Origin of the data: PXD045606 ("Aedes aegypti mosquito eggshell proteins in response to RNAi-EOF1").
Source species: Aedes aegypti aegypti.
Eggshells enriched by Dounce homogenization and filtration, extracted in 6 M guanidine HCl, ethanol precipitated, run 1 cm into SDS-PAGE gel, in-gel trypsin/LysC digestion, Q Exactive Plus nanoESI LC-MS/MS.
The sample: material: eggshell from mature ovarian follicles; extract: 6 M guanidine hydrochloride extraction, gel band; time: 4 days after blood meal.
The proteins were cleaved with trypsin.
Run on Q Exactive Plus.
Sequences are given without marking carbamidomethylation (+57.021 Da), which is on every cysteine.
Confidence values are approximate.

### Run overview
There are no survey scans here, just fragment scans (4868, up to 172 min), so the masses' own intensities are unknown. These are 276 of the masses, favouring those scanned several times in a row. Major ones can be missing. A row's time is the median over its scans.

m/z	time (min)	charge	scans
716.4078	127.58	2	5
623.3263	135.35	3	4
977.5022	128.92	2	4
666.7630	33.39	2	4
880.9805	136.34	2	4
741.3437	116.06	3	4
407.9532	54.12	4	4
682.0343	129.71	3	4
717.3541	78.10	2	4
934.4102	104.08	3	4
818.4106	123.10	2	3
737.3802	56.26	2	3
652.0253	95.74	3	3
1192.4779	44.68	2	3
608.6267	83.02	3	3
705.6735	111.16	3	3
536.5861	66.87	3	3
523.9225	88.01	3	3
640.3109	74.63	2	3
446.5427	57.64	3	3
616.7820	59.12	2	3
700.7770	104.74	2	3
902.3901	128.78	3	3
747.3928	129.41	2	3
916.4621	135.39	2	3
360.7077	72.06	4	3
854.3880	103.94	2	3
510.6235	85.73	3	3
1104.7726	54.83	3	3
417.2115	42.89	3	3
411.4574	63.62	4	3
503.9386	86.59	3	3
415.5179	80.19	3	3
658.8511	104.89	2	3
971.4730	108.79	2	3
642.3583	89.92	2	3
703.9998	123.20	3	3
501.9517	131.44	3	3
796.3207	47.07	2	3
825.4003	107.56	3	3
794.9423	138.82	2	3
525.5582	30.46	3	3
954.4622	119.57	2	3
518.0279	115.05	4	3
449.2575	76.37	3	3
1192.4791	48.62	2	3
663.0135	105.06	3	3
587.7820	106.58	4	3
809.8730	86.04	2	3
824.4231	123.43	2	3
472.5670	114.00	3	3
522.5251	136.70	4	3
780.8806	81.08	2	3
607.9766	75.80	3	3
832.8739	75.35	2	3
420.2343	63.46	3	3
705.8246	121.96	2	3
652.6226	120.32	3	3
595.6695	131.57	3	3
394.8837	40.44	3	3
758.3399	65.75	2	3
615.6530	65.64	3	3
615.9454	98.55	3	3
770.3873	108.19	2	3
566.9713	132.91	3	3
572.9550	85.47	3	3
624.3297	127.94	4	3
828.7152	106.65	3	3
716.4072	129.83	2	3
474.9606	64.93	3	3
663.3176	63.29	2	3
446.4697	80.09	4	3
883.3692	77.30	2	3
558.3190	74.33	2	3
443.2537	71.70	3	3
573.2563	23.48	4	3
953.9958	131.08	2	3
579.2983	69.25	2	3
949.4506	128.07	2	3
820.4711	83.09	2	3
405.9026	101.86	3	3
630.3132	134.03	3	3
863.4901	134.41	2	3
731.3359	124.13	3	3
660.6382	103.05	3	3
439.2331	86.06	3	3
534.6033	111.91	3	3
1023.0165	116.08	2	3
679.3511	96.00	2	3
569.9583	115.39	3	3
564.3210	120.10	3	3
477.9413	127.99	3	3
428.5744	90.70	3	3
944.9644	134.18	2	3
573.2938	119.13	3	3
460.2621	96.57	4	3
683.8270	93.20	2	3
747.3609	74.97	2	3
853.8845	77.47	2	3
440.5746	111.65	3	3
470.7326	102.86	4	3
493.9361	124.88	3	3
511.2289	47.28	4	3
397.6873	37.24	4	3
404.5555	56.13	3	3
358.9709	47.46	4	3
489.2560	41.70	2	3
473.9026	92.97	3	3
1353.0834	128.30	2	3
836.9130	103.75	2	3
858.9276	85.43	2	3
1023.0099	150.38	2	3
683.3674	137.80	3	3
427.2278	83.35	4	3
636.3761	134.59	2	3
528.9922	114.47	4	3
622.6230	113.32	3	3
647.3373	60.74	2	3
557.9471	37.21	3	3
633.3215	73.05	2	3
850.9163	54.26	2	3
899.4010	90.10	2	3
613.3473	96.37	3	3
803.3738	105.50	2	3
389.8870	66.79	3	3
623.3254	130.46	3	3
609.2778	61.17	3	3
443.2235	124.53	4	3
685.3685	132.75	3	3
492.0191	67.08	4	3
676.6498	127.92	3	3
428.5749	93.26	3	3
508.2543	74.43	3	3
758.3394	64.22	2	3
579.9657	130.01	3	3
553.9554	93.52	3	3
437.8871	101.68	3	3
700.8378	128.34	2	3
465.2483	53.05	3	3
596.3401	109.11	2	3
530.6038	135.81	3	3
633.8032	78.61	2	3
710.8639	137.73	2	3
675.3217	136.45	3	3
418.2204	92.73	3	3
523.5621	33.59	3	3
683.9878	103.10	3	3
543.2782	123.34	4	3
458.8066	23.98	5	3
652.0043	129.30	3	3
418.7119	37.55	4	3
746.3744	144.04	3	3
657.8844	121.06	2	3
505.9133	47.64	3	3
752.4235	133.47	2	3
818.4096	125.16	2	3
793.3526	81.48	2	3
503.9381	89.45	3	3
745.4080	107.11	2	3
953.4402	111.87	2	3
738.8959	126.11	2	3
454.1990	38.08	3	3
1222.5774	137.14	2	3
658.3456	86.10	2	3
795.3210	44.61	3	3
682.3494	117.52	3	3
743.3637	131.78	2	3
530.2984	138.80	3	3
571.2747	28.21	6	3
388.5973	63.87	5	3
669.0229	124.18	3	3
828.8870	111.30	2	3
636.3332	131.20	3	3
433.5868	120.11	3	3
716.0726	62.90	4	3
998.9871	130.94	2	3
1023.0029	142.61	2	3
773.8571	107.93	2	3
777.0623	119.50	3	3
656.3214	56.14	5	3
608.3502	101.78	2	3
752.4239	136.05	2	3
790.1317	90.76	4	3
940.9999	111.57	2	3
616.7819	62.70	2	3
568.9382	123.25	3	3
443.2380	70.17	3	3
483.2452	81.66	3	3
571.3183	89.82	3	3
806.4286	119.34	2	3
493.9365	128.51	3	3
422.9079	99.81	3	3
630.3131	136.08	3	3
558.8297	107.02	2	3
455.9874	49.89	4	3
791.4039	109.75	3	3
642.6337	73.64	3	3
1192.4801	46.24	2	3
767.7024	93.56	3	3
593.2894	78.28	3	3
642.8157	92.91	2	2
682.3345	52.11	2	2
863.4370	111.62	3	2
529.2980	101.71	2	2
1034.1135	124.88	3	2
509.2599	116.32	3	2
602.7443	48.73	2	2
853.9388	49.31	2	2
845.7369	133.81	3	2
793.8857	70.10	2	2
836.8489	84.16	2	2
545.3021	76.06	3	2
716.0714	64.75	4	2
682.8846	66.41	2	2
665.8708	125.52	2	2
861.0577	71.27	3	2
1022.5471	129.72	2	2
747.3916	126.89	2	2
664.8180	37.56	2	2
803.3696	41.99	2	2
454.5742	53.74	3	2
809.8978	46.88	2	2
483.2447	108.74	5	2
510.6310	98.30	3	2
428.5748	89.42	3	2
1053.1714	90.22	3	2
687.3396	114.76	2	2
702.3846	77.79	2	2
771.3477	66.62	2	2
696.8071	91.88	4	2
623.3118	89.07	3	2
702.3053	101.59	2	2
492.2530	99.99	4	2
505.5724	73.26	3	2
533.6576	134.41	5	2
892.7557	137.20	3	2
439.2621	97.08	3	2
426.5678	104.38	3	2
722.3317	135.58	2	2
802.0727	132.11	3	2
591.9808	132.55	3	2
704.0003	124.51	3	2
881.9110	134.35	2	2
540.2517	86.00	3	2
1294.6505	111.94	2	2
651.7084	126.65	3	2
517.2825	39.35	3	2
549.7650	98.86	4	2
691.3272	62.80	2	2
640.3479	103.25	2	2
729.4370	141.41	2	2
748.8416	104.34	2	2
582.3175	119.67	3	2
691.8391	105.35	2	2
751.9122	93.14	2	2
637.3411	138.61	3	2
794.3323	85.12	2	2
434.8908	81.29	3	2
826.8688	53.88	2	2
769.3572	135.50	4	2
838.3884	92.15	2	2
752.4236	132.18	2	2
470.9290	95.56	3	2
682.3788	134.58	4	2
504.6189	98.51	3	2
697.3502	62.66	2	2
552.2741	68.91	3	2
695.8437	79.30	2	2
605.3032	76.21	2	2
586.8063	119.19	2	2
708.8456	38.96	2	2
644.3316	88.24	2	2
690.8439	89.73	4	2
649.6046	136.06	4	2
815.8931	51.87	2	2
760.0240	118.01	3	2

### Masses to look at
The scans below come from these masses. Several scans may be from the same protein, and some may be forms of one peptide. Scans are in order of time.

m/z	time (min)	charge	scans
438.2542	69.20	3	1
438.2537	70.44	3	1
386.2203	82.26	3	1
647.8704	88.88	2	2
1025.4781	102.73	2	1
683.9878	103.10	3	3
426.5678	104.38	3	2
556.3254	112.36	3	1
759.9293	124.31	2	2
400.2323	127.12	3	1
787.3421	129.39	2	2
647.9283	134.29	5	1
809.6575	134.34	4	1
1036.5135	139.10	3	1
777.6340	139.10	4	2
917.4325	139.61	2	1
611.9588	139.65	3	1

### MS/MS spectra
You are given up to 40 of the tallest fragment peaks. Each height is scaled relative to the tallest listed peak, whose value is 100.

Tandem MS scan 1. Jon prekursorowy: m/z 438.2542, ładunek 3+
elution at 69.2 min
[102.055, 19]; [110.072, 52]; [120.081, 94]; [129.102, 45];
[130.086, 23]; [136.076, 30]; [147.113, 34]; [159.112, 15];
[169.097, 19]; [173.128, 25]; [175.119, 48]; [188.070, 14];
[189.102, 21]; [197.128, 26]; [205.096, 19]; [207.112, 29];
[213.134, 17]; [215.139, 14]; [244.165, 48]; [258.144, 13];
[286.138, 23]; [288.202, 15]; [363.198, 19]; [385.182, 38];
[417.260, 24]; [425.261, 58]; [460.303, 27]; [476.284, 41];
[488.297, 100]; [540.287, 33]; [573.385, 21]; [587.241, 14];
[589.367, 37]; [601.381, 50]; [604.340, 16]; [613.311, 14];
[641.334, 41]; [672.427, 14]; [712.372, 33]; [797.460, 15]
Fragment assignments:
m/z 175.119: y1
m/z 288.202: y2
m/z 425.261: y3
m/z 213.134: y3++
m/z 540.287: y4
m/z 641.334: y5
m/z 712.372: y6
m/z 417.260: b3
m/z 488.297: b4
m/z 601.381: b5
m/z 460.303: a4
m/z 573.385: a5
m/z 110.072: imm(H)
m/z 120.081: imm(F)
Rank 1: RLFAIATDHLR [0.99]

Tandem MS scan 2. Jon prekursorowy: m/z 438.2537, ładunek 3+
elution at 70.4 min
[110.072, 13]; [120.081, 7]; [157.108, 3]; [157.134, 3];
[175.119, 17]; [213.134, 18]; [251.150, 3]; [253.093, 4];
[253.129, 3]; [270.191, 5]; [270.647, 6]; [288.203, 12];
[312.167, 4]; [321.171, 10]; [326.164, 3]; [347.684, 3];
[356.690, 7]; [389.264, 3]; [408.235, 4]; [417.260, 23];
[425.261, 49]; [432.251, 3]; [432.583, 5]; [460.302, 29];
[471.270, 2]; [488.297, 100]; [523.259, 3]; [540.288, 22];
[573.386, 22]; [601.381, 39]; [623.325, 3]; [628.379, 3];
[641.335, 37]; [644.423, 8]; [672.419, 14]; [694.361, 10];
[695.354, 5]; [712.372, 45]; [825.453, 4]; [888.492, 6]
Same precursor as scan 1. Recurring here: that scan's b5, y1, y2, y3, y3++, y4, y5 and y6.
Fragment assignments:
m/z 175.119: y1
m/z 288.203: y2
m/z 425.261: y3
m/z 213.134: y3++
m/z 540.288: y4
m/z 270.647: y4++
m/z 641.335: y5
m/z 321.171: y5++
m/z 712.372: y6
m/z 356.690: y6++
m/z 825.453: y7
m/z 270.191: b2
m/z 417.260: b3
m/z 488.297: b4
m/z 601.381: b5
m/z 672.419: b6
m/z 888.492: b8
m/z 157.108: y1-H2O
m/z 408.235: y3-NH3
m/z 523.259: y4-NH3
m/z 623.325: y5-H2O
m/z 312.167: y5-H2O++
m/z 694.361: y6-H2O
m/z 347.684: y6-H2O++
m/z 471.270: b4-NH3
m/z 389.264: a3
m/z 460.302: a4
m/z 573.386: a5
m/z 644.423: a6
m/z 432.251: precursor-H2O+++
m/z 432.583: precursor-NH3+++
m/z 251.150: HL internal
m/z 253.093: DH internal
m/z 110.072: imm(H)
m/z 120.081: imm(F)
Rank 1: RLFAIATDHLR [0.99]

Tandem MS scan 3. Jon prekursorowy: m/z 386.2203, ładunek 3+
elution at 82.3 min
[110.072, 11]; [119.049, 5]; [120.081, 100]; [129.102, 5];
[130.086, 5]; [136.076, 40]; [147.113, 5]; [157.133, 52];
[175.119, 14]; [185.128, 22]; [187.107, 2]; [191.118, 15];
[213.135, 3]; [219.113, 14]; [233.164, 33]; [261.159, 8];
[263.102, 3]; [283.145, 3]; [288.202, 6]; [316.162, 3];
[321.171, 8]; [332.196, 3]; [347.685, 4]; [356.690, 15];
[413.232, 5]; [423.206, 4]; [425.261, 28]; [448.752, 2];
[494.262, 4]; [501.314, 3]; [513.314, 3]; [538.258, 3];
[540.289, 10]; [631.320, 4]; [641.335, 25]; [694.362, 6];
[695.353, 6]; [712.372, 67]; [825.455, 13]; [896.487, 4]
Against scan 2, this peptide measures about 156.10 Da lighter. Recurring here: scan 2's y3, y3++, y4, y5, y5++, y6, y6++ and y7. Moved by the same mass: that scan's b3 to 261.159 (b2 here), b4 to 332.196 (b3 here).
Fragment assignments:
m/z 175.119: y1
m/z 288.202: y2
m/z 425.261: y3
m/z 213.135: y3++
m/z 540.289: y4
m/z 641.335: y5
m/z 321.171: y5++
m/z 712.372: y6
m/z 356.690: y6++
m/z 825.455: y7
m/z 413.232: y7++
m/z 896.487: y8
m/z 448.752: y8++
m/z 261.159: b2
m/z 332.196: b3
m/z 694.362: y6-H2O
m/z 347.685: y6-H2O++
m/z 233.164: a2
m/z 157.133: AI-CO internal
m/z 185.128: AI internal
m/z 191.118: FA-CO internal
m/z 219.113: FA internal
m/z 110.072: imm(H)
m/z 120.081: imm(F)
Rank 1: LFAIATDHLR [0.99]

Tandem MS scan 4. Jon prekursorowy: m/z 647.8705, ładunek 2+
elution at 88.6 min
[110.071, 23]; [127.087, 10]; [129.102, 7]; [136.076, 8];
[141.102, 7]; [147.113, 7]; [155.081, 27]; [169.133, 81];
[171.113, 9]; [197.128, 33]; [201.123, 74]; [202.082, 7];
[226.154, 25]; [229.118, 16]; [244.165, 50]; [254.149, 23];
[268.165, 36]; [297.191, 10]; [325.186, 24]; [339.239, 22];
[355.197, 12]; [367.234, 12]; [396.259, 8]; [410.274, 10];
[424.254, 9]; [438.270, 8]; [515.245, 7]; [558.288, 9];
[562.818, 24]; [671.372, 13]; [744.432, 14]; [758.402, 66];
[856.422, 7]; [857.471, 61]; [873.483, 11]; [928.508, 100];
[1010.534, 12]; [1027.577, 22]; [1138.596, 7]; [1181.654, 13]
Fragment assignments:
m/z 147.113: y1
m/z 244.165: y2
m/z 558.288: y5
m/z 671.372: y6
m/z 758.402: y7
m/z 857.471: y8
m/z 928.508: y9
m/z 1027.577: y10
m/z 562.818: y11++
m/z 1181.654: y12
m/z 171.113: b2
m/z 268.165: b3
m/z 367.234: b4
m/z 438.270: b5
m/z 129.102: y1-H2O
m/z 226.154: y2-H2O
m/z 355.197: y3-H2O
m/z 339.239: a4
m/z 410.274: a5
m/z 127.087: GP-CO internal
m/z 155.081: GP internal
m/z 169.133: PV-CO internal
m/z 197.128: PV internal
m/z 201.123: SL internal
m/z 254.149: GPV internal
m/z 325.186: GPVA internal
Rank 1: IGPVAVSLNAEPK [0.99]
Probable co-eluting peptide: DLEESNIQHEGTLANLR, charge 3, m/z 646.99; its peaks: b2 229.118, y7 744.432, y8 873.483, y9 1010.534, y10 1138.596

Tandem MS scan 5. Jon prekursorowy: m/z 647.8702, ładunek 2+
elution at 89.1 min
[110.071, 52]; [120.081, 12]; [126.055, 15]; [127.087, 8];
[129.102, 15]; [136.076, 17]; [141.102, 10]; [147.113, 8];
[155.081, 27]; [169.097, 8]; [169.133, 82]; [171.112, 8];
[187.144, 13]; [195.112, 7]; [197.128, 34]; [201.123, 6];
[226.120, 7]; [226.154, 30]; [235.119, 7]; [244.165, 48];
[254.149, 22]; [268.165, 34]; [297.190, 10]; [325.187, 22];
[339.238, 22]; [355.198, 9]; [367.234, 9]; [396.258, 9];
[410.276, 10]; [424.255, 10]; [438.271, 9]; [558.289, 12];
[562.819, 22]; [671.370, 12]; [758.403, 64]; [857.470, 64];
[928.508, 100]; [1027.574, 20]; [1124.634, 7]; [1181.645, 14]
Same precursor as scan 4. Recurring here: scan 4's y5, y6, y7, y8, y9, y10, y11++ and y12.
Fragment assignments:
m/z 147.113: y1
m/z 244.165: y2
m/z 558.289: y5
m/z 671.370: y6
m/z 758.403: y7
m/z 857.470: y8
m/z 928.508: y9
m/z 1027.574: y10
m/z 1124.634: y11
m/z 562.819: y11++
m/z 1181.645: y12
m/z 171.112: b2
m/z 268.165: b3
m/z 367.234: b4
m/z 438.271: b5
m/z 129.102: y1-H2O
m/z 226.154: y2-H2O
m/z 355.198: y3-H2O
m/z 339.238: a4
m/z 410.276: a5
m/z 127.087: GP-CO internal
m/z 155.081: GP internal
m/z 169.133: PV-CO internal
m/z 197.128: PV internal
m/z 201.123: SL internal
m/z 254.149: GPV internal
m/z 325.187: GPVA internal
Rank 1: IGPVAVSLNAEPK [0.99]

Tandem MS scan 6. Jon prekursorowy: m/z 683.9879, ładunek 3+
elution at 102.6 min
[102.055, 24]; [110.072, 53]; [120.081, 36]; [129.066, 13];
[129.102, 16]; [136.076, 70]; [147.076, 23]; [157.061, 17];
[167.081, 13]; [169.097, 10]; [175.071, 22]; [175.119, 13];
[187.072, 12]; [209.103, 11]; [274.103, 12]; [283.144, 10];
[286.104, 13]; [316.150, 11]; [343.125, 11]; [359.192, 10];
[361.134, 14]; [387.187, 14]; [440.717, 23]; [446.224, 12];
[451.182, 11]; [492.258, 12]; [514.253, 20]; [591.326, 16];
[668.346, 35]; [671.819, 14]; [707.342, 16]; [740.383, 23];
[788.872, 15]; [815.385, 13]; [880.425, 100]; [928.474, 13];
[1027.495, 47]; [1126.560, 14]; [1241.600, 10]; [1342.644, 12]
Fragment assignments:
m/z 175.119: y1
m/z 668.346: y5
m/z 880.425: y7
m/z 440.717: y7++
m/z 1027.495: y8
m/z 514.253: y8++
m/z 1126.560: y9
m/z 1241.600: y10
m/z 1342.644: y11
m/z 671.819: y11++
m/z 707.342: y12++
m/z 788.872: y13++
m/z 175.071: b2
m/z 361.134: b4
m/z 157.061: b2-H2O
m/z 286.104: b3-H2O
m/z 343.125: b4-H2O
m/z 147.076: a2
m/z 187.072: EG internal
m/z 274.103: SEG internal
m/z 316.150: TDV internal
m/z 387.187: SEGL internal
m/z 451.182: YATD internal
m/z 102.055: imm(E)
m/z 110.072: imm(H)
m/z 120.081: imm(F)
m/z 136.076: imm(Y)
Rank 1: SSEGLYATDVFPDHEINR [0.99]

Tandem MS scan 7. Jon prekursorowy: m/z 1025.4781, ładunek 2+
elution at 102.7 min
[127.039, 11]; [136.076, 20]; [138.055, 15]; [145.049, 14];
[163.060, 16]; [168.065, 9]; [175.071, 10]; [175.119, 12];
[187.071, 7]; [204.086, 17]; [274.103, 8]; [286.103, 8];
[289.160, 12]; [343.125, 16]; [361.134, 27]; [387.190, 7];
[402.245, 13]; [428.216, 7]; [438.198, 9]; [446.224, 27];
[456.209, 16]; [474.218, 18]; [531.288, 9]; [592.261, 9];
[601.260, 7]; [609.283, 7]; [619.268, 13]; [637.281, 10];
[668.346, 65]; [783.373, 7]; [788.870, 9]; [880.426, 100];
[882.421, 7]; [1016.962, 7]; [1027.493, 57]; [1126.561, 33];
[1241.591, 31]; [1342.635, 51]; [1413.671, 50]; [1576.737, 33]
The same neutral mass as scan 6, at another charge and at about the same time. The peaks in common include that scan's y1, y5, y7, y8, y9, y10, y11 and y13++.
Fragment assignments:
m/z 175.119: y1
m/z 289.160: y2
m/z 402.245: y3
m/z 531.288: y4
m/z 668.346: y5
m/z 783.373: y6
m/z 880.426: y7
m/z 1027.493: y8
m/z 1126.561: y9
m/z 1241.591: y10
m/z 1342.635: y11
m/z 1413.671: y12
m/z 1576.737: y13
m/z 788.870: y13++
m/z 175.071: b2
m/z 361.134: b4
m/z 474.218: b5
m/z 637.281: b6
m/z 286.103: b3-H2O
m/z 343.125: b4-H2O
m/z 456.209: b5-H2O
m/z 619.268: b6-H2O
m/z 446.224: a5
m/z 609.283: a6
m/z 1016.962: precursor-NH3++
m/z 187.071: EG internal
m/z 274.103: SEG internal
m/z 136.076: imm(Y)
Rank 1: SSEGLYATDVFPDHEINR [0.99]

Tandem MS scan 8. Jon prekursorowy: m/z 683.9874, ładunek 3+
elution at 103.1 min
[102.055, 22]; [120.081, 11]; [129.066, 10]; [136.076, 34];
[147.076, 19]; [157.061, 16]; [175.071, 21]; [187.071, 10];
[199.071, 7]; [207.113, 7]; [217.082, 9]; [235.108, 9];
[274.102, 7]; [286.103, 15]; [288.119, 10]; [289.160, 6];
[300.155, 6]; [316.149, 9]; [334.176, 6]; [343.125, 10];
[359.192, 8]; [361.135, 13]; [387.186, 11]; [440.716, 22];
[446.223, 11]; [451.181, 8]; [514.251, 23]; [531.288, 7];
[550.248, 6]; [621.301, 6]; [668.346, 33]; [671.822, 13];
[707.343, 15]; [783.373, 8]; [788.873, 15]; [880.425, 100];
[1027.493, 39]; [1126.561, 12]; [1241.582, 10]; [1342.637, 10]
The same neutral mass as scan 7, at another charge and at about the same time. Recurring here: scan 7's y5, y6, y7, y8, y9, y10, y11 and y13++.
Fragment assignments:
m/z 289.160: y2
m/z 531.288: y4
m/z 668.346: y5
m/z 783.373: y6
m/z 880.425: y7
m/z 440.716: y7++
m/z 1027.493: y8
m/z 514.251: y8++
m/z 1126.561: y9
m/z 1241.582: y10
m/z 621.301: y10++
m/z 1342.637: y11
m/z 671.822: y11++
m/z 707.343: y12++
m/z 788.873: y13++
m/z 175.071: b2
m/z 361.135: b4
m/z 157.061: b2-H2O
m/z 286.103: b3-H2O
m/z 343.125: b4-H2O
m/z 147.076: a2
m/z 187.071: EG internal
m/z 199.071: SE-H2O internal
m/z 207.113: YA-CO internal
m/z 217.082: SE internal
m/z 235.108: YA internal
m/z 274.102: SEG internal
m/z 288.119: ATD internal
m/z 300.155: EGL internal
m/z 316.149: TDV internal
m/z 334.176: GLY internal
m/z 387.186: SEGL internal
m/z 451.181: YATD internal
m/z 102.055: imm(E)
m/z 120.081: imm(F)
m/z 136.076: imm(Y)
Rank 1: SSEGLYATDVFPDHEINR [0.99]

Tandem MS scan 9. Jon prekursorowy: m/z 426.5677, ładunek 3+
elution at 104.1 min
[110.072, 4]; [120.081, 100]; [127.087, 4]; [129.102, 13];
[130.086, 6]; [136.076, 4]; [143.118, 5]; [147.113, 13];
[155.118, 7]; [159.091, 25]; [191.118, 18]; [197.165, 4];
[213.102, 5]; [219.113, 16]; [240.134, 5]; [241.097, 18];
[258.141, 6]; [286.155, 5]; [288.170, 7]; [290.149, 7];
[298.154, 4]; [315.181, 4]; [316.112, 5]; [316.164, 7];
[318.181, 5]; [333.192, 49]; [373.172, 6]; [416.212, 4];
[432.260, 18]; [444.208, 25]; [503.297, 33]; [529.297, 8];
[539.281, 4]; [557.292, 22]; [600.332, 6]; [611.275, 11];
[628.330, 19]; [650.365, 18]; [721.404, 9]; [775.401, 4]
Fragment assignments:
m/z 147.113: y1
m/z 333.192: y2
m/z 432.260: y3
m/z 503.297: y4
m/z 650.365: y5
m/z 721.404: y6
m/z 373.172: b3
m/z 444.208: b4
m/z 557.292: b5
m/z 628.330: b6
m/z 775.401: b7
m/z 129.102: y1-H2O
m/z 130.086: y1-NH3
m/z 315.181: y2-H2O
m/z 316.164: y2-NH3
m/z 240.134: b2-H2O
m/z 539.281: b5-H2O
m/z 416.212: a4
m/z 529.297: a5
m/z 600.332: a6
m/z 191.118: AF-CO internal
m/z 219.113: AF internal
m/z 286.155: VW internal
m/z 290.149: AFA internal
m/z 316.112: EDA internal
m/z 318.181: FAV internal
m/z 120.081: imm(F)
m/z 159.091: imm(W)
Rank 1: KEDALAFAVWK [0.99]

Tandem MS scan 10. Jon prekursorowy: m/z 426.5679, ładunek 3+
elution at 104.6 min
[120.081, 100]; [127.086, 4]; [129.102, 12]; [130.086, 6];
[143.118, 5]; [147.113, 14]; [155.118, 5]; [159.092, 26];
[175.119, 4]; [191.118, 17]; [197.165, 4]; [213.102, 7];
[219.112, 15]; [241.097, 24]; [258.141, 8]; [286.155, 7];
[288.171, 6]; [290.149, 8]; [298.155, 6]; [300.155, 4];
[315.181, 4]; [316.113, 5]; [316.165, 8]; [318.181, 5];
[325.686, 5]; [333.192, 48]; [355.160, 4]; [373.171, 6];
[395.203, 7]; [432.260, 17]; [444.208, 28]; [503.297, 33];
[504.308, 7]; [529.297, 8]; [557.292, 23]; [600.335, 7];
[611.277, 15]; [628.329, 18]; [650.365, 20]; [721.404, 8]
Same precursor as scan 9. Recurring here: that scan's b5, b6, y1, y2, y3, y4, y5 and y6.
Fragment assignments:
m/z 147.113: y1
m/z 333.192: y2
m/z 432.260: y3
m/z 503.297: y4
m/z 650.365: y5
m/z 325.686: y5++
m/z 721.404: y6
m/z 373.171: b3
m/z 444.208: b4
m/z 557.292: b5
m/z 628.329: b6
m/z 129.102: y1-H2O
m/z 130.086: y1-NH3
m/z 315.181: y2-H2O
m/z 316.165: y2-NH3
m/z 355.160: b3-H2O
m/z 529.297: a5
m/z 600.335: a6
m/z 191.118: AF-CO internal
m/z 219.112: AF internal
m/z 286.155: VW internal
m/z 290.149: AFA internal
m/z 300.155: DAL internal
m/z 316.113: EDA internal
m/z 318.181: FAV internal
m/z 120.081: imm(F)
m/z 159.092: imm(W)
Rank 1: KEDALAFAVWK [0.99]

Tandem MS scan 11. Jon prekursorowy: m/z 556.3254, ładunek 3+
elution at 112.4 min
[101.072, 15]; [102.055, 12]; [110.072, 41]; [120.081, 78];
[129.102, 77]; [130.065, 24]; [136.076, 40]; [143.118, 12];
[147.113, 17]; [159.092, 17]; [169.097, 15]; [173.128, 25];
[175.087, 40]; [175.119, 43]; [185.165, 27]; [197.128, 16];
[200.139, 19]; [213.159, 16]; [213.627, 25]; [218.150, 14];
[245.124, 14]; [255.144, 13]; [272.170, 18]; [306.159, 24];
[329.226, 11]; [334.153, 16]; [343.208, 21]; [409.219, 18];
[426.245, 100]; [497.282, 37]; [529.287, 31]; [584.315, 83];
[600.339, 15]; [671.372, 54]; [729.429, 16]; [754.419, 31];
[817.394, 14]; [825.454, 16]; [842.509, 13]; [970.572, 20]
Fragment assignments:
m/z 175.119: y1
m/z 426.245: y4
m/z 213.627: y4++
m/z 497.282: y5
m/z 584.315: y6
m/z 754.419: y8
m/z 825.454: y9
m/z 200.139: b2
m/z 729.429: b7
m/z 842.509: b8
m/z 970.572: b10
m/z 409.219: y4-NH3
m/z 169.097: AP internal
m/z 197.128: PV internal
m/z 120.081: imm(F)
Rank 1: AKPVVSFIAGLSAPPGR [0.98]

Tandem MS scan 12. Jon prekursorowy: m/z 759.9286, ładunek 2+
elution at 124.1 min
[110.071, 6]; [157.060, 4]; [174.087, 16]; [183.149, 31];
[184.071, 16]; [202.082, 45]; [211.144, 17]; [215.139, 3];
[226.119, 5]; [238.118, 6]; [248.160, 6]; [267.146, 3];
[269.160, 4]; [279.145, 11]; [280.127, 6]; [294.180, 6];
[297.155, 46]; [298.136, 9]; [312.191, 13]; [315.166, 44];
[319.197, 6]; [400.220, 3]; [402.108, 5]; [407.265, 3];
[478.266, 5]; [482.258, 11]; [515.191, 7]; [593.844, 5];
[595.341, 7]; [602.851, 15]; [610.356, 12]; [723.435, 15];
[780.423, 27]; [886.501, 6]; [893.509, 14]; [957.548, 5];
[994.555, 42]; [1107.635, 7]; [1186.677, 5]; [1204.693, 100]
Fragment assignments:
m/z 248.160: y2
m/z 319.197: y3
m/z 482.258: y4
m/z 595.341: y5
m/z 780.423: y7
m/z 893.509: y8
m/z 994.555: y9
m/z 1107.635: y10
m/z 1204.693: y11
m/z 602.851: y11++
m/z 202.082: b2
m/z 315.166: b3
m/z 1186.677: y11-H2O
m/z 593.844: y11-H2O++
m/z 184.071: b2-H2O
m/z 297.155: b3-H2O
m/z 298.136: b3-NH3
m/z 174.087: a2
m/z 183.149: IP-CO internal
m/z 211.144: IP internal
m/z 215.139: IT internal
m/z 294.180: PIT-H2O internal
m/z 312.191: PIT internal
m/z 400.220: TLGQ internal
m/z 610.356: PITLGQ internal
Rank 1: NSIPITLGQIYATK [0.99]

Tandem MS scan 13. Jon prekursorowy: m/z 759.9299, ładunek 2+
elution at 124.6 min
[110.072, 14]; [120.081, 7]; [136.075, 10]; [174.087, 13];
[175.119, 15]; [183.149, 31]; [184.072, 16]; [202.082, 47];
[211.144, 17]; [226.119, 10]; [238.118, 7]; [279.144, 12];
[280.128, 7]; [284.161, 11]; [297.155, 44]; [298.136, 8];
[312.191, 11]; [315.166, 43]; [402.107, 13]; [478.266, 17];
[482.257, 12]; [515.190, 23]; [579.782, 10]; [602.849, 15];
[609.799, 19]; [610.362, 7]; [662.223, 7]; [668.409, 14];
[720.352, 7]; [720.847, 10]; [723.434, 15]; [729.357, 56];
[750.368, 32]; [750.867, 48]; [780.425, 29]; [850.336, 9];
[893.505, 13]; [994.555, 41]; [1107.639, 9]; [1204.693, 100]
The same precursor as scan 12. The peaks in common include that scan's b3, y4, y7, y8, y9, y10, y11 and y11++.
Fragment assignments:
m/z 482.257: y4
m/z 780.425: y7
m/z 893.505: y8
m/z 994.555: y9
m/z 1107.639: y10
m/z 1204.693: y11
m/z 602.849: y11++
m/z 202.082: b2
m/z 315.166: b3
m/z 184.072: b2-H2O
m/z 297.155: b3-H2O
m/z 298.136: b3-NH3
m/z 174.087: a2
m/z 183.149: IP-CO internal
m/z 211.144: IP internal
m/z 312.191: PIT internal
m/z 136.075: imm(Y)
Rank 1: NSIPITLGQIYATK [0.99]

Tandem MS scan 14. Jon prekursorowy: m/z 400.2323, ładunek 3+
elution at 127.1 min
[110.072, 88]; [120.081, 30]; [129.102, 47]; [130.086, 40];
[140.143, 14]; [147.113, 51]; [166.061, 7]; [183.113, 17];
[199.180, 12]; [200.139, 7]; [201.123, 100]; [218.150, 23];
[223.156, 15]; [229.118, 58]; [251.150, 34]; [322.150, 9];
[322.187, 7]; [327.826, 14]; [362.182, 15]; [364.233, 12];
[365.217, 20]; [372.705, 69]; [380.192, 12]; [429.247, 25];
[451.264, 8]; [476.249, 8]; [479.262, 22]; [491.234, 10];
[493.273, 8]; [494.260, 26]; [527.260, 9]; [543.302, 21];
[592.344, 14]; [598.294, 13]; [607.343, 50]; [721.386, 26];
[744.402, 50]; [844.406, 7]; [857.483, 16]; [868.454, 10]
Fragment assignments:
m/z 147.113: y1
m/z 218.150: y2
m/z 365.217: y3
m/z 183.113: y3++
m/z 494.260: y4
m/z 607.343: y5
m/z 744.402: y6
m/z 372.705: y6++
m/z 857.483: y7
m/z 429.247: y7++
m/z 543.302: y9++
m/z 229.118: b2
m/z 592.344: b5
m/z 129.102: y1-H2O
m/z 130.086: y1-NH3
m/z 200.139: y2-H2O
m/z 476.249: y4-H2O
m/z 201.123: a2
m/z 223.156: LH-CO internal
m/z 251.150: LH internal
m/z 362.182: HLE-H2O internal
m/z 364.233: LLH internal
m/z 380.192: HLE internal
m/z 479.262: DLLH internal
m/z 493.273: LHLE internal
m/z 527.260: HLEF internal
m/z 110.072: imm(H)
m/z 120.081: imm(F)
Rank 1: IDLLHLEFAK [0.99]

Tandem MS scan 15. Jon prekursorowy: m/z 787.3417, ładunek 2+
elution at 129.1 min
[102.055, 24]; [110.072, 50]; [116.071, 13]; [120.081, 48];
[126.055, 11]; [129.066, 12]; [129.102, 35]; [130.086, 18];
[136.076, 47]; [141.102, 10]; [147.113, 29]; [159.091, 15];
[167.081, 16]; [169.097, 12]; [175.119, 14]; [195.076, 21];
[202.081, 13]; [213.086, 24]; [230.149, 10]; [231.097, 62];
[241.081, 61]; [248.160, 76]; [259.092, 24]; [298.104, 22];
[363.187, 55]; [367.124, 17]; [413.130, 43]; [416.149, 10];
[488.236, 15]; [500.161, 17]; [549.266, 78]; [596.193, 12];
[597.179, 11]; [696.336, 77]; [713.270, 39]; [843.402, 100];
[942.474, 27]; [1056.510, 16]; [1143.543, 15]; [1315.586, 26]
Fragment assignments:
m/z 147.113: y1
m/z 248.160: y2
m/z 363.187: y3
m/z 549.266: y4
m/z 696.336: y5
m/z 843.402: y6
m/z 942.474: y7
m/z 1056.510: y8
m/z 1143.543: y9
m/z 1315.586: y11
m/z 259.092: b2
m/z 129.102: y1-H2O
m/z 130.086: y1-NH3
m/z 230.149: y2-H2O
m/z 241.081: b2-H2O
m/z 298.104: b3-H2O
m/z 413.130: b4-H2O
m/z 500.161: b5-H2O
m/z 713.270: b7-H2O
m/z 102.055: a1
m/z 231.097: a2
m/z 202.081: SN internal
m/z 120.081: imm(F)
m/z 159.091: imm(W)
Rank 1: EEGDSNVFFWDTK [0.99]

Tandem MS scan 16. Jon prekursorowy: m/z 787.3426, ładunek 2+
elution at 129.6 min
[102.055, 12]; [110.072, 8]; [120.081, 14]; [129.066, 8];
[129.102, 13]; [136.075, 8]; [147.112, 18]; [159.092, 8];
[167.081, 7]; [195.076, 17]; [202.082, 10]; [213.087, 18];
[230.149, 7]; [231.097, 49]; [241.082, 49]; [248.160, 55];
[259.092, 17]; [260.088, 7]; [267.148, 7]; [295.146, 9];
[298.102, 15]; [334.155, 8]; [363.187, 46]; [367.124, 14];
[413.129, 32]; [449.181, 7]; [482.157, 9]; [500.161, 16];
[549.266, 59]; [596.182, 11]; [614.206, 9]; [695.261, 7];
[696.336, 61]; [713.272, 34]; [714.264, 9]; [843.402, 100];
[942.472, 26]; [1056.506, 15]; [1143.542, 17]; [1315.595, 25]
The same precursor as scan 15. Recurring here: that scan's y3, y4, y5, y6, y7, y8, y9 and y11.
Fragment assignments:
m/z 147.112: y1
m/z 248.160: y2
m/z 363.187: y3
m/z 549.266: y4
m/z 696.336: y5
m/z 843.402: y6
m/z 942.472: y7
m/z 1056.506: y8
m/z 1143.542: y9
m/z 1315.595: y11
m/z 259.092: b2
m/z 129.102: y1-H2O
m/z 230.149: y2-H2O
m/z 241.082: b2-H2O
m/z 298.102: b3-H2O
m/z 413.129: b4-H2O
m/z 500.161: b5-H2O
m/z 614.206: b6-H2O
m/z 713.272: b7-H2O
m/z 102.055: a1
m/z 231.097: a2
m/z 202.082: SN internal
m/z 260.088: GDS internal
m/z 267.148: FF-CO internal
m/z 295.146: FF internal
m/z 334.155: FW internal
m/z 449.181: FWD internal
m/z 120.081: imm(F)
m/z 159.092: imm(W)
Rank 1: EEGDSNVFFWDTK [0.99]

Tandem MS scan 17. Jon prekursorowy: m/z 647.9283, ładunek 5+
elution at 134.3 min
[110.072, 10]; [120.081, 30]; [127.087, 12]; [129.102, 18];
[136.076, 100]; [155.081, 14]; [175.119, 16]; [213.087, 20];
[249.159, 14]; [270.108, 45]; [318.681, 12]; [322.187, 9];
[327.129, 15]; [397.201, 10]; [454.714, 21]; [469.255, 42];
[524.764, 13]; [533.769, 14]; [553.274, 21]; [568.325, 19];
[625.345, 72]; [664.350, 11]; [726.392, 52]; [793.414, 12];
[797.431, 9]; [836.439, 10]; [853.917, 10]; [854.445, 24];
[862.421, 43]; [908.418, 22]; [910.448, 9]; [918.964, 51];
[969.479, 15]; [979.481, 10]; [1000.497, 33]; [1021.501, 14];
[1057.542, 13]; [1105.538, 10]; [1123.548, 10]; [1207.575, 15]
Fragment assignments:
m/z 175.119: y1
m/z 322.187: y2
m/z 469.255: y3
m/z 568.325: y4
m/z 625.345: y5
m/z 726.392: y6
m/z 797.431: y7
m/z 854.445: y8
m/z 969.479: y9
m/z 533.769: y10++
m/z 1123.548: y11
m/z 664.350: b7
m/z 397.201: b8++
m/z 908.418: b9
m/z 454.714: b9++
m/z 1021.501: b10
m/z 1207.575: b12
m/z 862.421: b17++
m/z 918.964: b18++
m/z 1000.497: b19++
m/z 836.439: y8-H2O
m/z 524.764: y10-H2O++
m/z 1105.538: y11-H2O
m/z 553.274: y11-H2O++
m/z 853.917: b17-NH3++
m/z 910.448: b18-NH3++
m/z 127.087: PG-CO internal
m/z 155.081: PG internal
m/z 213.087: PD internal
m/z 270.108: GPD internal
m/z 327.129: GPDG internal
m/z 110.072: imm(H)
m/z 120.081: imm(F)
m/z 136.076: imm(Y)
Rank 1: KGHGGNIEDIGEKPGSFIYIGPDGATGVFFR [0.99]

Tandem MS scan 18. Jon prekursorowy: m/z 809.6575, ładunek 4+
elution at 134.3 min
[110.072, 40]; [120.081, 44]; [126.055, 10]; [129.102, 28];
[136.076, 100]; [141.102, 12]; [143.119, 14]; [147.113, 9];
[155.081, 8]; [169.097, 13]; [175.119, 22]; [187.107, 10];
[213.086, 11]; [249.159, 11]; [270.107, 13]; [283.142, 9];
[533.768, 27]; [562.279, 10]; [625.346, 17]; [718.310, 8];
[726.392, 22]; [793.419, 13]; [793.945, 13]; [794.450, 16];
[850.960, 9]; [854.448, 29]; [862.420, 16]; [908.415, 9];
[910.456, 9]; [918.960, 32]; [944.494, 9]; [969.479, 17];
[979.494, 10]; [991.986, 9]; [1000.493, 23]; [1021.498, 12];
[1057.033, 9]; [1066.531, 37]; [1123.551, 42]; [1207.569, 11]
Same neutral mass as scan 17, at another charge and at about the same time. The peaks in common include scan 17's b19++, y1, y5, y6, y8, y9, y10++ and y11.
Fragment assignments:
m/z 175.119: y1
m/z 625.346: y5
m/z 726.392: y6
m/z 854.448: y8
m/z 969.479: y9
m/z 1066.531: y10
m/z 533.768: y10++
m/z 1123.551: y11
m/z 562.279: y11++
m/z 908.415: b9
m/z 1021.498: b10
m/z 1207.569: b12
m/z 862.420: b17++
m/z 918.960: b18++
m/z 1000.493: b19++
m/z 1057.033: b20++
m/z 169.097: b2-NH3
m/z 910.456: b18-NH3++
m/z 991.986: b19-NH3++
m/z 155.081: PG internal
m/z 213.086: PD internal
m/z 270.107: GPD internal
m/z 110.072: imm(H)
m/z 120.081: imm(F)
m/z 136.076: imm(Y)
Rank 1: KGHGGNIEDIGEKPGSFIYIGPDGATGVFFR [0.90]

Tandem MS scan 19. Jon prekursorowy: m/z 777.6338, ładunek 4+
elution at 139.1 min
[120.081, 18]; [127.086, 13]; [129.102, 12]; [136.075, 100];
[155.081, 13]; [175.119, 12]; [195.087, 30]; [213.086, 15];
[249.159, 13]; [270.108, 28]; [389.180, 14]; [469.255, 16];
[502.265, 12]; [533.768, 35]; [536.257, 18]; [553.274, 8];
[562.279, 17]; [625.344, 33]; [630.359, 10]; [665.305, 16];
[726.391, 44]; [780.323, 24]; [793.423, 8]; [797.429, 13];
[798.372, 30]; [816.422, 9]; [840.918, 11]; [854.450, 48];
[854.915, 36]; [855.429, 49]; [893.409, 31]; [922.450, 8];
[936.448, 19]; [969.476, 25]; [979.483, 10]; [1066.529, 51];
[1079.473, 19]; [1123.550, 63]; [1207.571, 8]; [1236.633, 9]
Against scan 18, this peptide measures about 128.09 Da lighter. Recurring here: that scan's y5, y6, y8, y9, y10, y10++, y11 and y11++. Moved by the same mass, divided by the ion's charge: that scan's b9 to 780.323 (b8 here), b10 to 893.409 (b9 here), b12 to 1079.473 (b11 here), b17++ to 798.372 (b16++ here), b18++ to 854.915 (b17++ here).
Fragment assignments:
m/z 175.119: y1
m/z 469.255: y3
m/z 625.344: y5
m/z 726.391: y6
m/z 797.429: y7
m/z 854.450: y8
m/z 969.476: y9
m/z 1066.529: y10
m/z 533.768: y10++
m/z 1123.550: y11
m/z 562.279: y11++
m/z 1236.633: y12
m/z 195.087: b2
m/z 536.257: b6
m/z 665.305: b7
m/z 780.323: b8
m/z 893.409: b9
m/z 1079.473: b11
m/z 1207.571: b12
m/z 798.372: b16++
m/z 854.915: b17++
m/z 936.448: b18++
m/z 553.274: y11-H2O++
m/z 127.086: PG-CO internal
m/z 155.081: PG internal
m/z 213.086: PD internal
m/z 270.108: GPD internal
m/z 389.180: PGSF internal
m/z 502.265: PGSFI internal
m/z 120.081: imm(F)
m/z 136.075: imm(Y)
Rank 1: GHGGNIEDIGEKPGSFIYIGPDGATGVFFR [0.99]

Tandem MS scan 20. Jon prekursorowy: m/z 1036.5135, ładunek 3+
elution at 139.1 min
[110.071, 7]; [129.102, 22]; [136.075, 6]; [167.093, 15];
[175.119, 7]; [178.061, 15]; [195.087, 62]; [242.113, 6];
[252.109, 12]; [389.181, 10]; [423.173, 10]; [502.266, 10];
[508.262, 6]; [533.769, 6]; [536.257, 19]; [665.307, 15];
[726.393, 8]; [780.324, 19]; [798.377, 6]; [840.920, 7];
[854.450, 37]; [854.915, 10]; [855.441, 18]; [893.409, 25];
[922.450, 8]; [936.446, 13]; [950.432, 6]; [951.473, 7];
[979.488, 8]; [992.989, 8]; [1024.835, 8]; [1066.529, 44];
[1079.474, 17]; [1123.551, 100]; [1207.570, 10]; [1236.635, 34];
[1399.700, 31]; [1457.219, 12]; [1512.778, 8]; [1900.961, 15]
Same neutral mass as scan 19, in a different charge state and at about the same time. Recurring here: that scan's b18++, y1, y6, y8, y10, y10++, y11 and y12.
Fragment assignments:
m/z 175.119: y1
m/z 726.393: y6
m/z 854.450: y8
m/z 1066.529: y10
m/z 533.769: y10++
m/z 1123.551: y11
m/z 1236.635: y12
m/z 1399.700: y13
m/z 1512.778: y14
m/z 1900.961: y18
m/z 1457.219: y28++
m/z 195.087: b2
m/z 252.109: b3
m/z 423.173: b5
m/z 536.257: b6
m/z 780.324: b8
m/z 893.409: b9
m/z 950.432: b10
m/z 1079.474: b11
m/z 1207.570: b12
m/z 798.377: b16++
m/z 854.915: b17++
m/z 936.446: b18++
m/z 992.989: b19++
m/z 951.473: y9-H2O
m/z 167.093: a2
m/z 508.262: a6
m/z 242.113: PGS internal
m/z 389.181: PGSF internal
m/z 502.266: PGSFI internal
m/z 110.071: imm(H)
m/z 136.075: imm(Y)
Rank 1: GHGGNIEDIGEKPGSFIYIGPDGATGVFFR [0.99]

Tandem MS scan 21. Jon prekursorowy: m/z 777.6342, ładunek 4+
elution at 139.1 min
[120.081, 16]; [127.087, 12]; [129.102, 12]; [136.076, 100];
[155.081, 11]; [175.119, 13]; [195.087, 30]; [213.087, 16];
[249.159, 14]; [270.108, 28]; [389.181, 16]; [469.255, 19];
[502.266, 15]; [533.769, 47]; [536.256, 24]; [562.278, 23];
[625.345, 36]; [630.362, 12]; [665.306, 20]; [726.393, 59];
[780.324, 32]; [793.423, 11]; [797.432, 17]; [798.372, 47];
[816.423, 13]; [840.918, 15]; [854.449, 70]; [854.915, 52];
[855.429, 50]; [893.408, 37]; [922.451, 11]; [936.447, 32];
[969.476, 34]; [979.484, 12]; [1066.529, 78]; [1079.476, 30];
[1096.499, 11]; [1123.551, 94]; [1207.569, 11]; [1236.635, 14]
Same precursor as scan 19 and at about the same time. The peaks in common include scan 19's y7, y8, y9, y10, y10++, y11, y11++ and y12.
Fragment assignments:
m/z 175.119: y1
m/z 469.255: y3
m/z 625.345: y5
m/z 726.393: y6
m/z 797.432: y7
m/z 854.449: y8
m/z 969.476: y9
m/z 1066.529: y10
m/z 533.769: y10++
m/z 1123.551: y11
m/z 562.278: y11++
m/z 1236.635: y12
m/z 195.087: b2
m/z 536.256: b6
m/z 665.306: b7
m/z 780.324: b8
m/z 893.408: b9
m/z 1079.476: b11
m/z 1207.569: b12
m/z 798.372: b16++
m/z 854.915: b17++
m/z 936.447: b18++
m/z 127.087: PG-CO internal
m/z 155.081: PG internal
m/z 213.087: PD internal
m/z 270.108: GPD internal
m/z 389.181: PGSF internal
m/z 502.266: PGSFI internal
m/z 120.081: imm(F)
m/z 136.076: imm(Y)
Rank 1: GHGGNIEDIGEKPGSFIYIGPDGATGVFFR [0.99]

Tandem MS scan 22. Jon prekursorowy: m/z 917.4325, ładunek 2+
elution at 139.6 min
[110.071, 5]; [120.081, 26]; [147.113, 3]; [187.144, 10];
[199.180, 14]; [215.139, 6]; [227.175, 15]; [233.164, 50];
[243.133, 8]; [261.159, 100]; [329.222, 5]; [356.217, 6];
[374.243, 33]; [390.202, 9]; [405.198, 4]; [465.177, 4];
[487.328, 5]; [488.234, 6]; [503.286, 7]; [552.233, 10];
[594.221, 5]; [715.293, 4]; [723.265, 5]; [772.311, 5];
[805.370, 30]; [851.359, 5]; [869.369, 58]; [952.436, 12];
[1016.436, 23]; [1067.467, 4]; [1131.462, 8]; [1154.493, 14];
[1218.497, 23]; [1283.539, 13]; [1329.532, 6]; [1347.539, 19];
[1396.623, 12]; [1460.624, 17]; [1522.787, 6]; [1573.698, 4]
Fragment assignments:
m/z 147.113: y1
m/z 405.198: y3
m/z 552.233: y4
m/z 715.293: y5
m/z 772.311: y6
m/z 869.369: y7
m/z 1016.436: y8
m/z 1131.462: y9
m/z 1218.497: y10
m/z 1347.539: y11
m/z 1460.624: y12
m/z 1573.698: y13
m/z 261.159: b2
m/z 374.243: b3
m/z 487.328: b4
m/z 488.234: y4-CH4SO
m/z 805.370: y7-CH4SO
m/z 851.359: y7-H2O
m/z 952.436: y8-CH4SO
m/z 1067.467: y9-CH4SO
m/z 1154.493: y10-CH4SO
m/z 1283.539: y11-CH4SO
m/z 1329.532: y11-H2O
m/z 1396.623: y12-CH4SO
m/z 233.164: a2
m/z 199.180: LI-CO internal
m/z 215.139: LE-CO internal
m/z 227.175: LI internal
m/z 243.133: LE internal
m/z 356.217: ILE internal
m/z 465.177: PGYM[+15.9949] internal
m/z 594.221: PGYM[+15.9949]E internal
m/z 723.265: PGYM[+15.9949]EE internal
m/z 120.081: imm(F)
Rank 1: FLILESDFPGYM[+15.9949]EEK [0.99]

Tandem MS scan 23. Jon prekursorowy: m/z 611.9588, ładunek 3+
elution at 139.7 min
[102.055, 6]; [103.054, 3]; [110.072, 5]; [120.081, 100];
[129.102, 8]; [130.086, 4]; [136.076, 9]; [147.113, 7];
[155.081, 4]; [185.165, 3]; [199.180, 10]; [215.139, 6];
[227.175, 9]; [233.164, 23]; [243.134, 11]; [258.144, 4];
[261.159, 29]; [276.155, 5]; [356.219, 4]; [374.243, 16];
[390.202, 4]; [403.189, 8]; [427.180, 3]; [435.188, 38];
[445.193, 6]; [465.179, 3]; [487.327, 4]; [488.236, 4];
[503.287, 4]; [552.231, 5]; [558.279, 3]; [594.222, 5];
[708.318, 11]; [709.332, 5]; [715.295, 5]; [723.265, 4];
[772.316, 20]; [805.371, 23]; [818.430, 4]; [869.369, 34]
The same neutral mass as scan 22, in a different charge state and at about the same time. The peaks in common include that scan's b2, b3, b4, y1, y4, y5, y6 and y7.
Fragment assignments:
m/z 147.113: y1
m/z 276.155: y2
m/z 552.231: y4
m/z 715.295: y5
m/z 772.316: y6
m/z 869.369: y7
m/z 435.188: y7++
m/z 261.159: b2
m/z 374.243: b3
m/z 487.327: b4
m/z 818.430: b7
m/z 129.102: y1-H2O
m/z 130.086: y1-NH3
m/z 258.144: y2-H2O
m/z 488.236: y4-CH4SO
m/z 708.318: y6-CH4SO
m/z 805.371: y7-CH4SO
m/z 403.189: y7-CH4SO++
m/z 233.164: a2
m/z 155.081: PG internal
m/z 199.180: LI-CO internal
m/z 215.139: LE-CO internal
m/z 227.175: LI internal
m/z 243.134: LE internal
m/z 356.219: ILE internal
m/z 445.193: LESD internal
m/z 465.179: PGYM[+15.9949] internal
m/z 594.222: PGYM[+15.9949]E internal
m/z 723.265: PGYM[+15.9949]EE internal
m/z 102.055: imm(E)
m/z 120.081: imm(F)
m/z 136.076: imm(Y)
Rank 1: FLILESDFPGYM[+15.9949]EEK [0.99]

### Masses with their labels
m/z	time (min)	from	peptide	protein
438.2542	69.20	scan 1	RLFAIATDHLR	AAEL007096-PA (A0A1S4FFM5)
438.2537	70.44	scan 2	RLFAIATDHLR	AAEL007096-PA (A0A1S4FFM5)
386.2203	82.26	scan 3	LFAIATDHLR	AAEL007096-PA (A0A1S4FFM5)
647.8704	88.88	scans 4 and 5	IGPVAVSLNAEPK	AAEL009097-PA (Q16WT4)
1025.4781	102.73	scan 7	SSEGLYATDVFPDHEINR	AAEL007096-PA (A0A1S4FFM5)
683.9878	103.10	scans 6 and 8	SSEGLYATDVFPDHEINR	AAEL007096-PA (A0A1S4FFM5)
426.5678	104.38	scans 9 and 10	KEDALAFAVWK	AAEL009097-PA (Q16WT4)
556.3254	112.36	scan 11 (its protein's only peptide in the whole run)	AKPVVSFIAGLSAPPGR	Succinate--CoA ligase [ADP/GDP-forming] subunit alpha, mitochondrial (A6KVH3) (rests on one peptide)
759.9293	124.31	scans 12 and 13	NSIPITLGQIYATK	AAEL007096-PA (A0A1S4FFM5)
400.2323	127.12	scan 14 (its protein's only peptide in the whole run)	IDLLHLEFAK	Alpha-actinin, sarcomeric (Q172T4) (rests on one peptide)
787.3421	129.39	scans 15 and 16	EEGDSNVFFWDTK	AAEL007096-PA (A0A1S4FFM5)
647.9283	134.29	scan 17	KGHGGNIEDIGEKPGSFIYIGPDGATGVFFR	AAEL007096-PA (A0A1S4FFM5)
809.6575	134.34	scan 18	KGHGGNIEDIGEKPGSFIYIGPDGATGVFFR	AAEL007096-PA (A0A1S4FFM5)
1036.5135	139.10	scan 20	GHGGNIEDIGEKPGSFIYIGPDGATGVFFR	AAEL007096-PA (A0A1S4FFM5)
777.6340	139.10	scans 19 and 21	GHGGNIEDIGEKPGSFIYIGPDGATGVFFR	AAEL007096-PA (A0A1S4FFM5)
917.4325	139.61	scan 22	FLILESDFPGYM[+15.9949]EEK	AAEL007096-PA (A0A1S4FFM5)
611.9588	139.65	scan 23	FLILESDFPGYM[+15.9949]EEK	AAEL007096-PA (A0A1S4FFM5)

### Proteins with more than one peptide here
- Scans 1, 2, 3, 6, 7, 8, 12, 13, 15, 16, 17, 18, 19, 20, 21, 22 and 23: 8 peptides of AAEL007096-PA (AaeL_AAEL007096, A0A1S4FFM5). These scans cover residues 81-94, 255-309 and 323-355 of its 372 residues.
- Scans 4, 5, 9 and 10: 2 peptides of AAEL009097-PA (AaeL_AAEL009097, Q16WT4). These scans cover residues 29-52 of its 122 residues.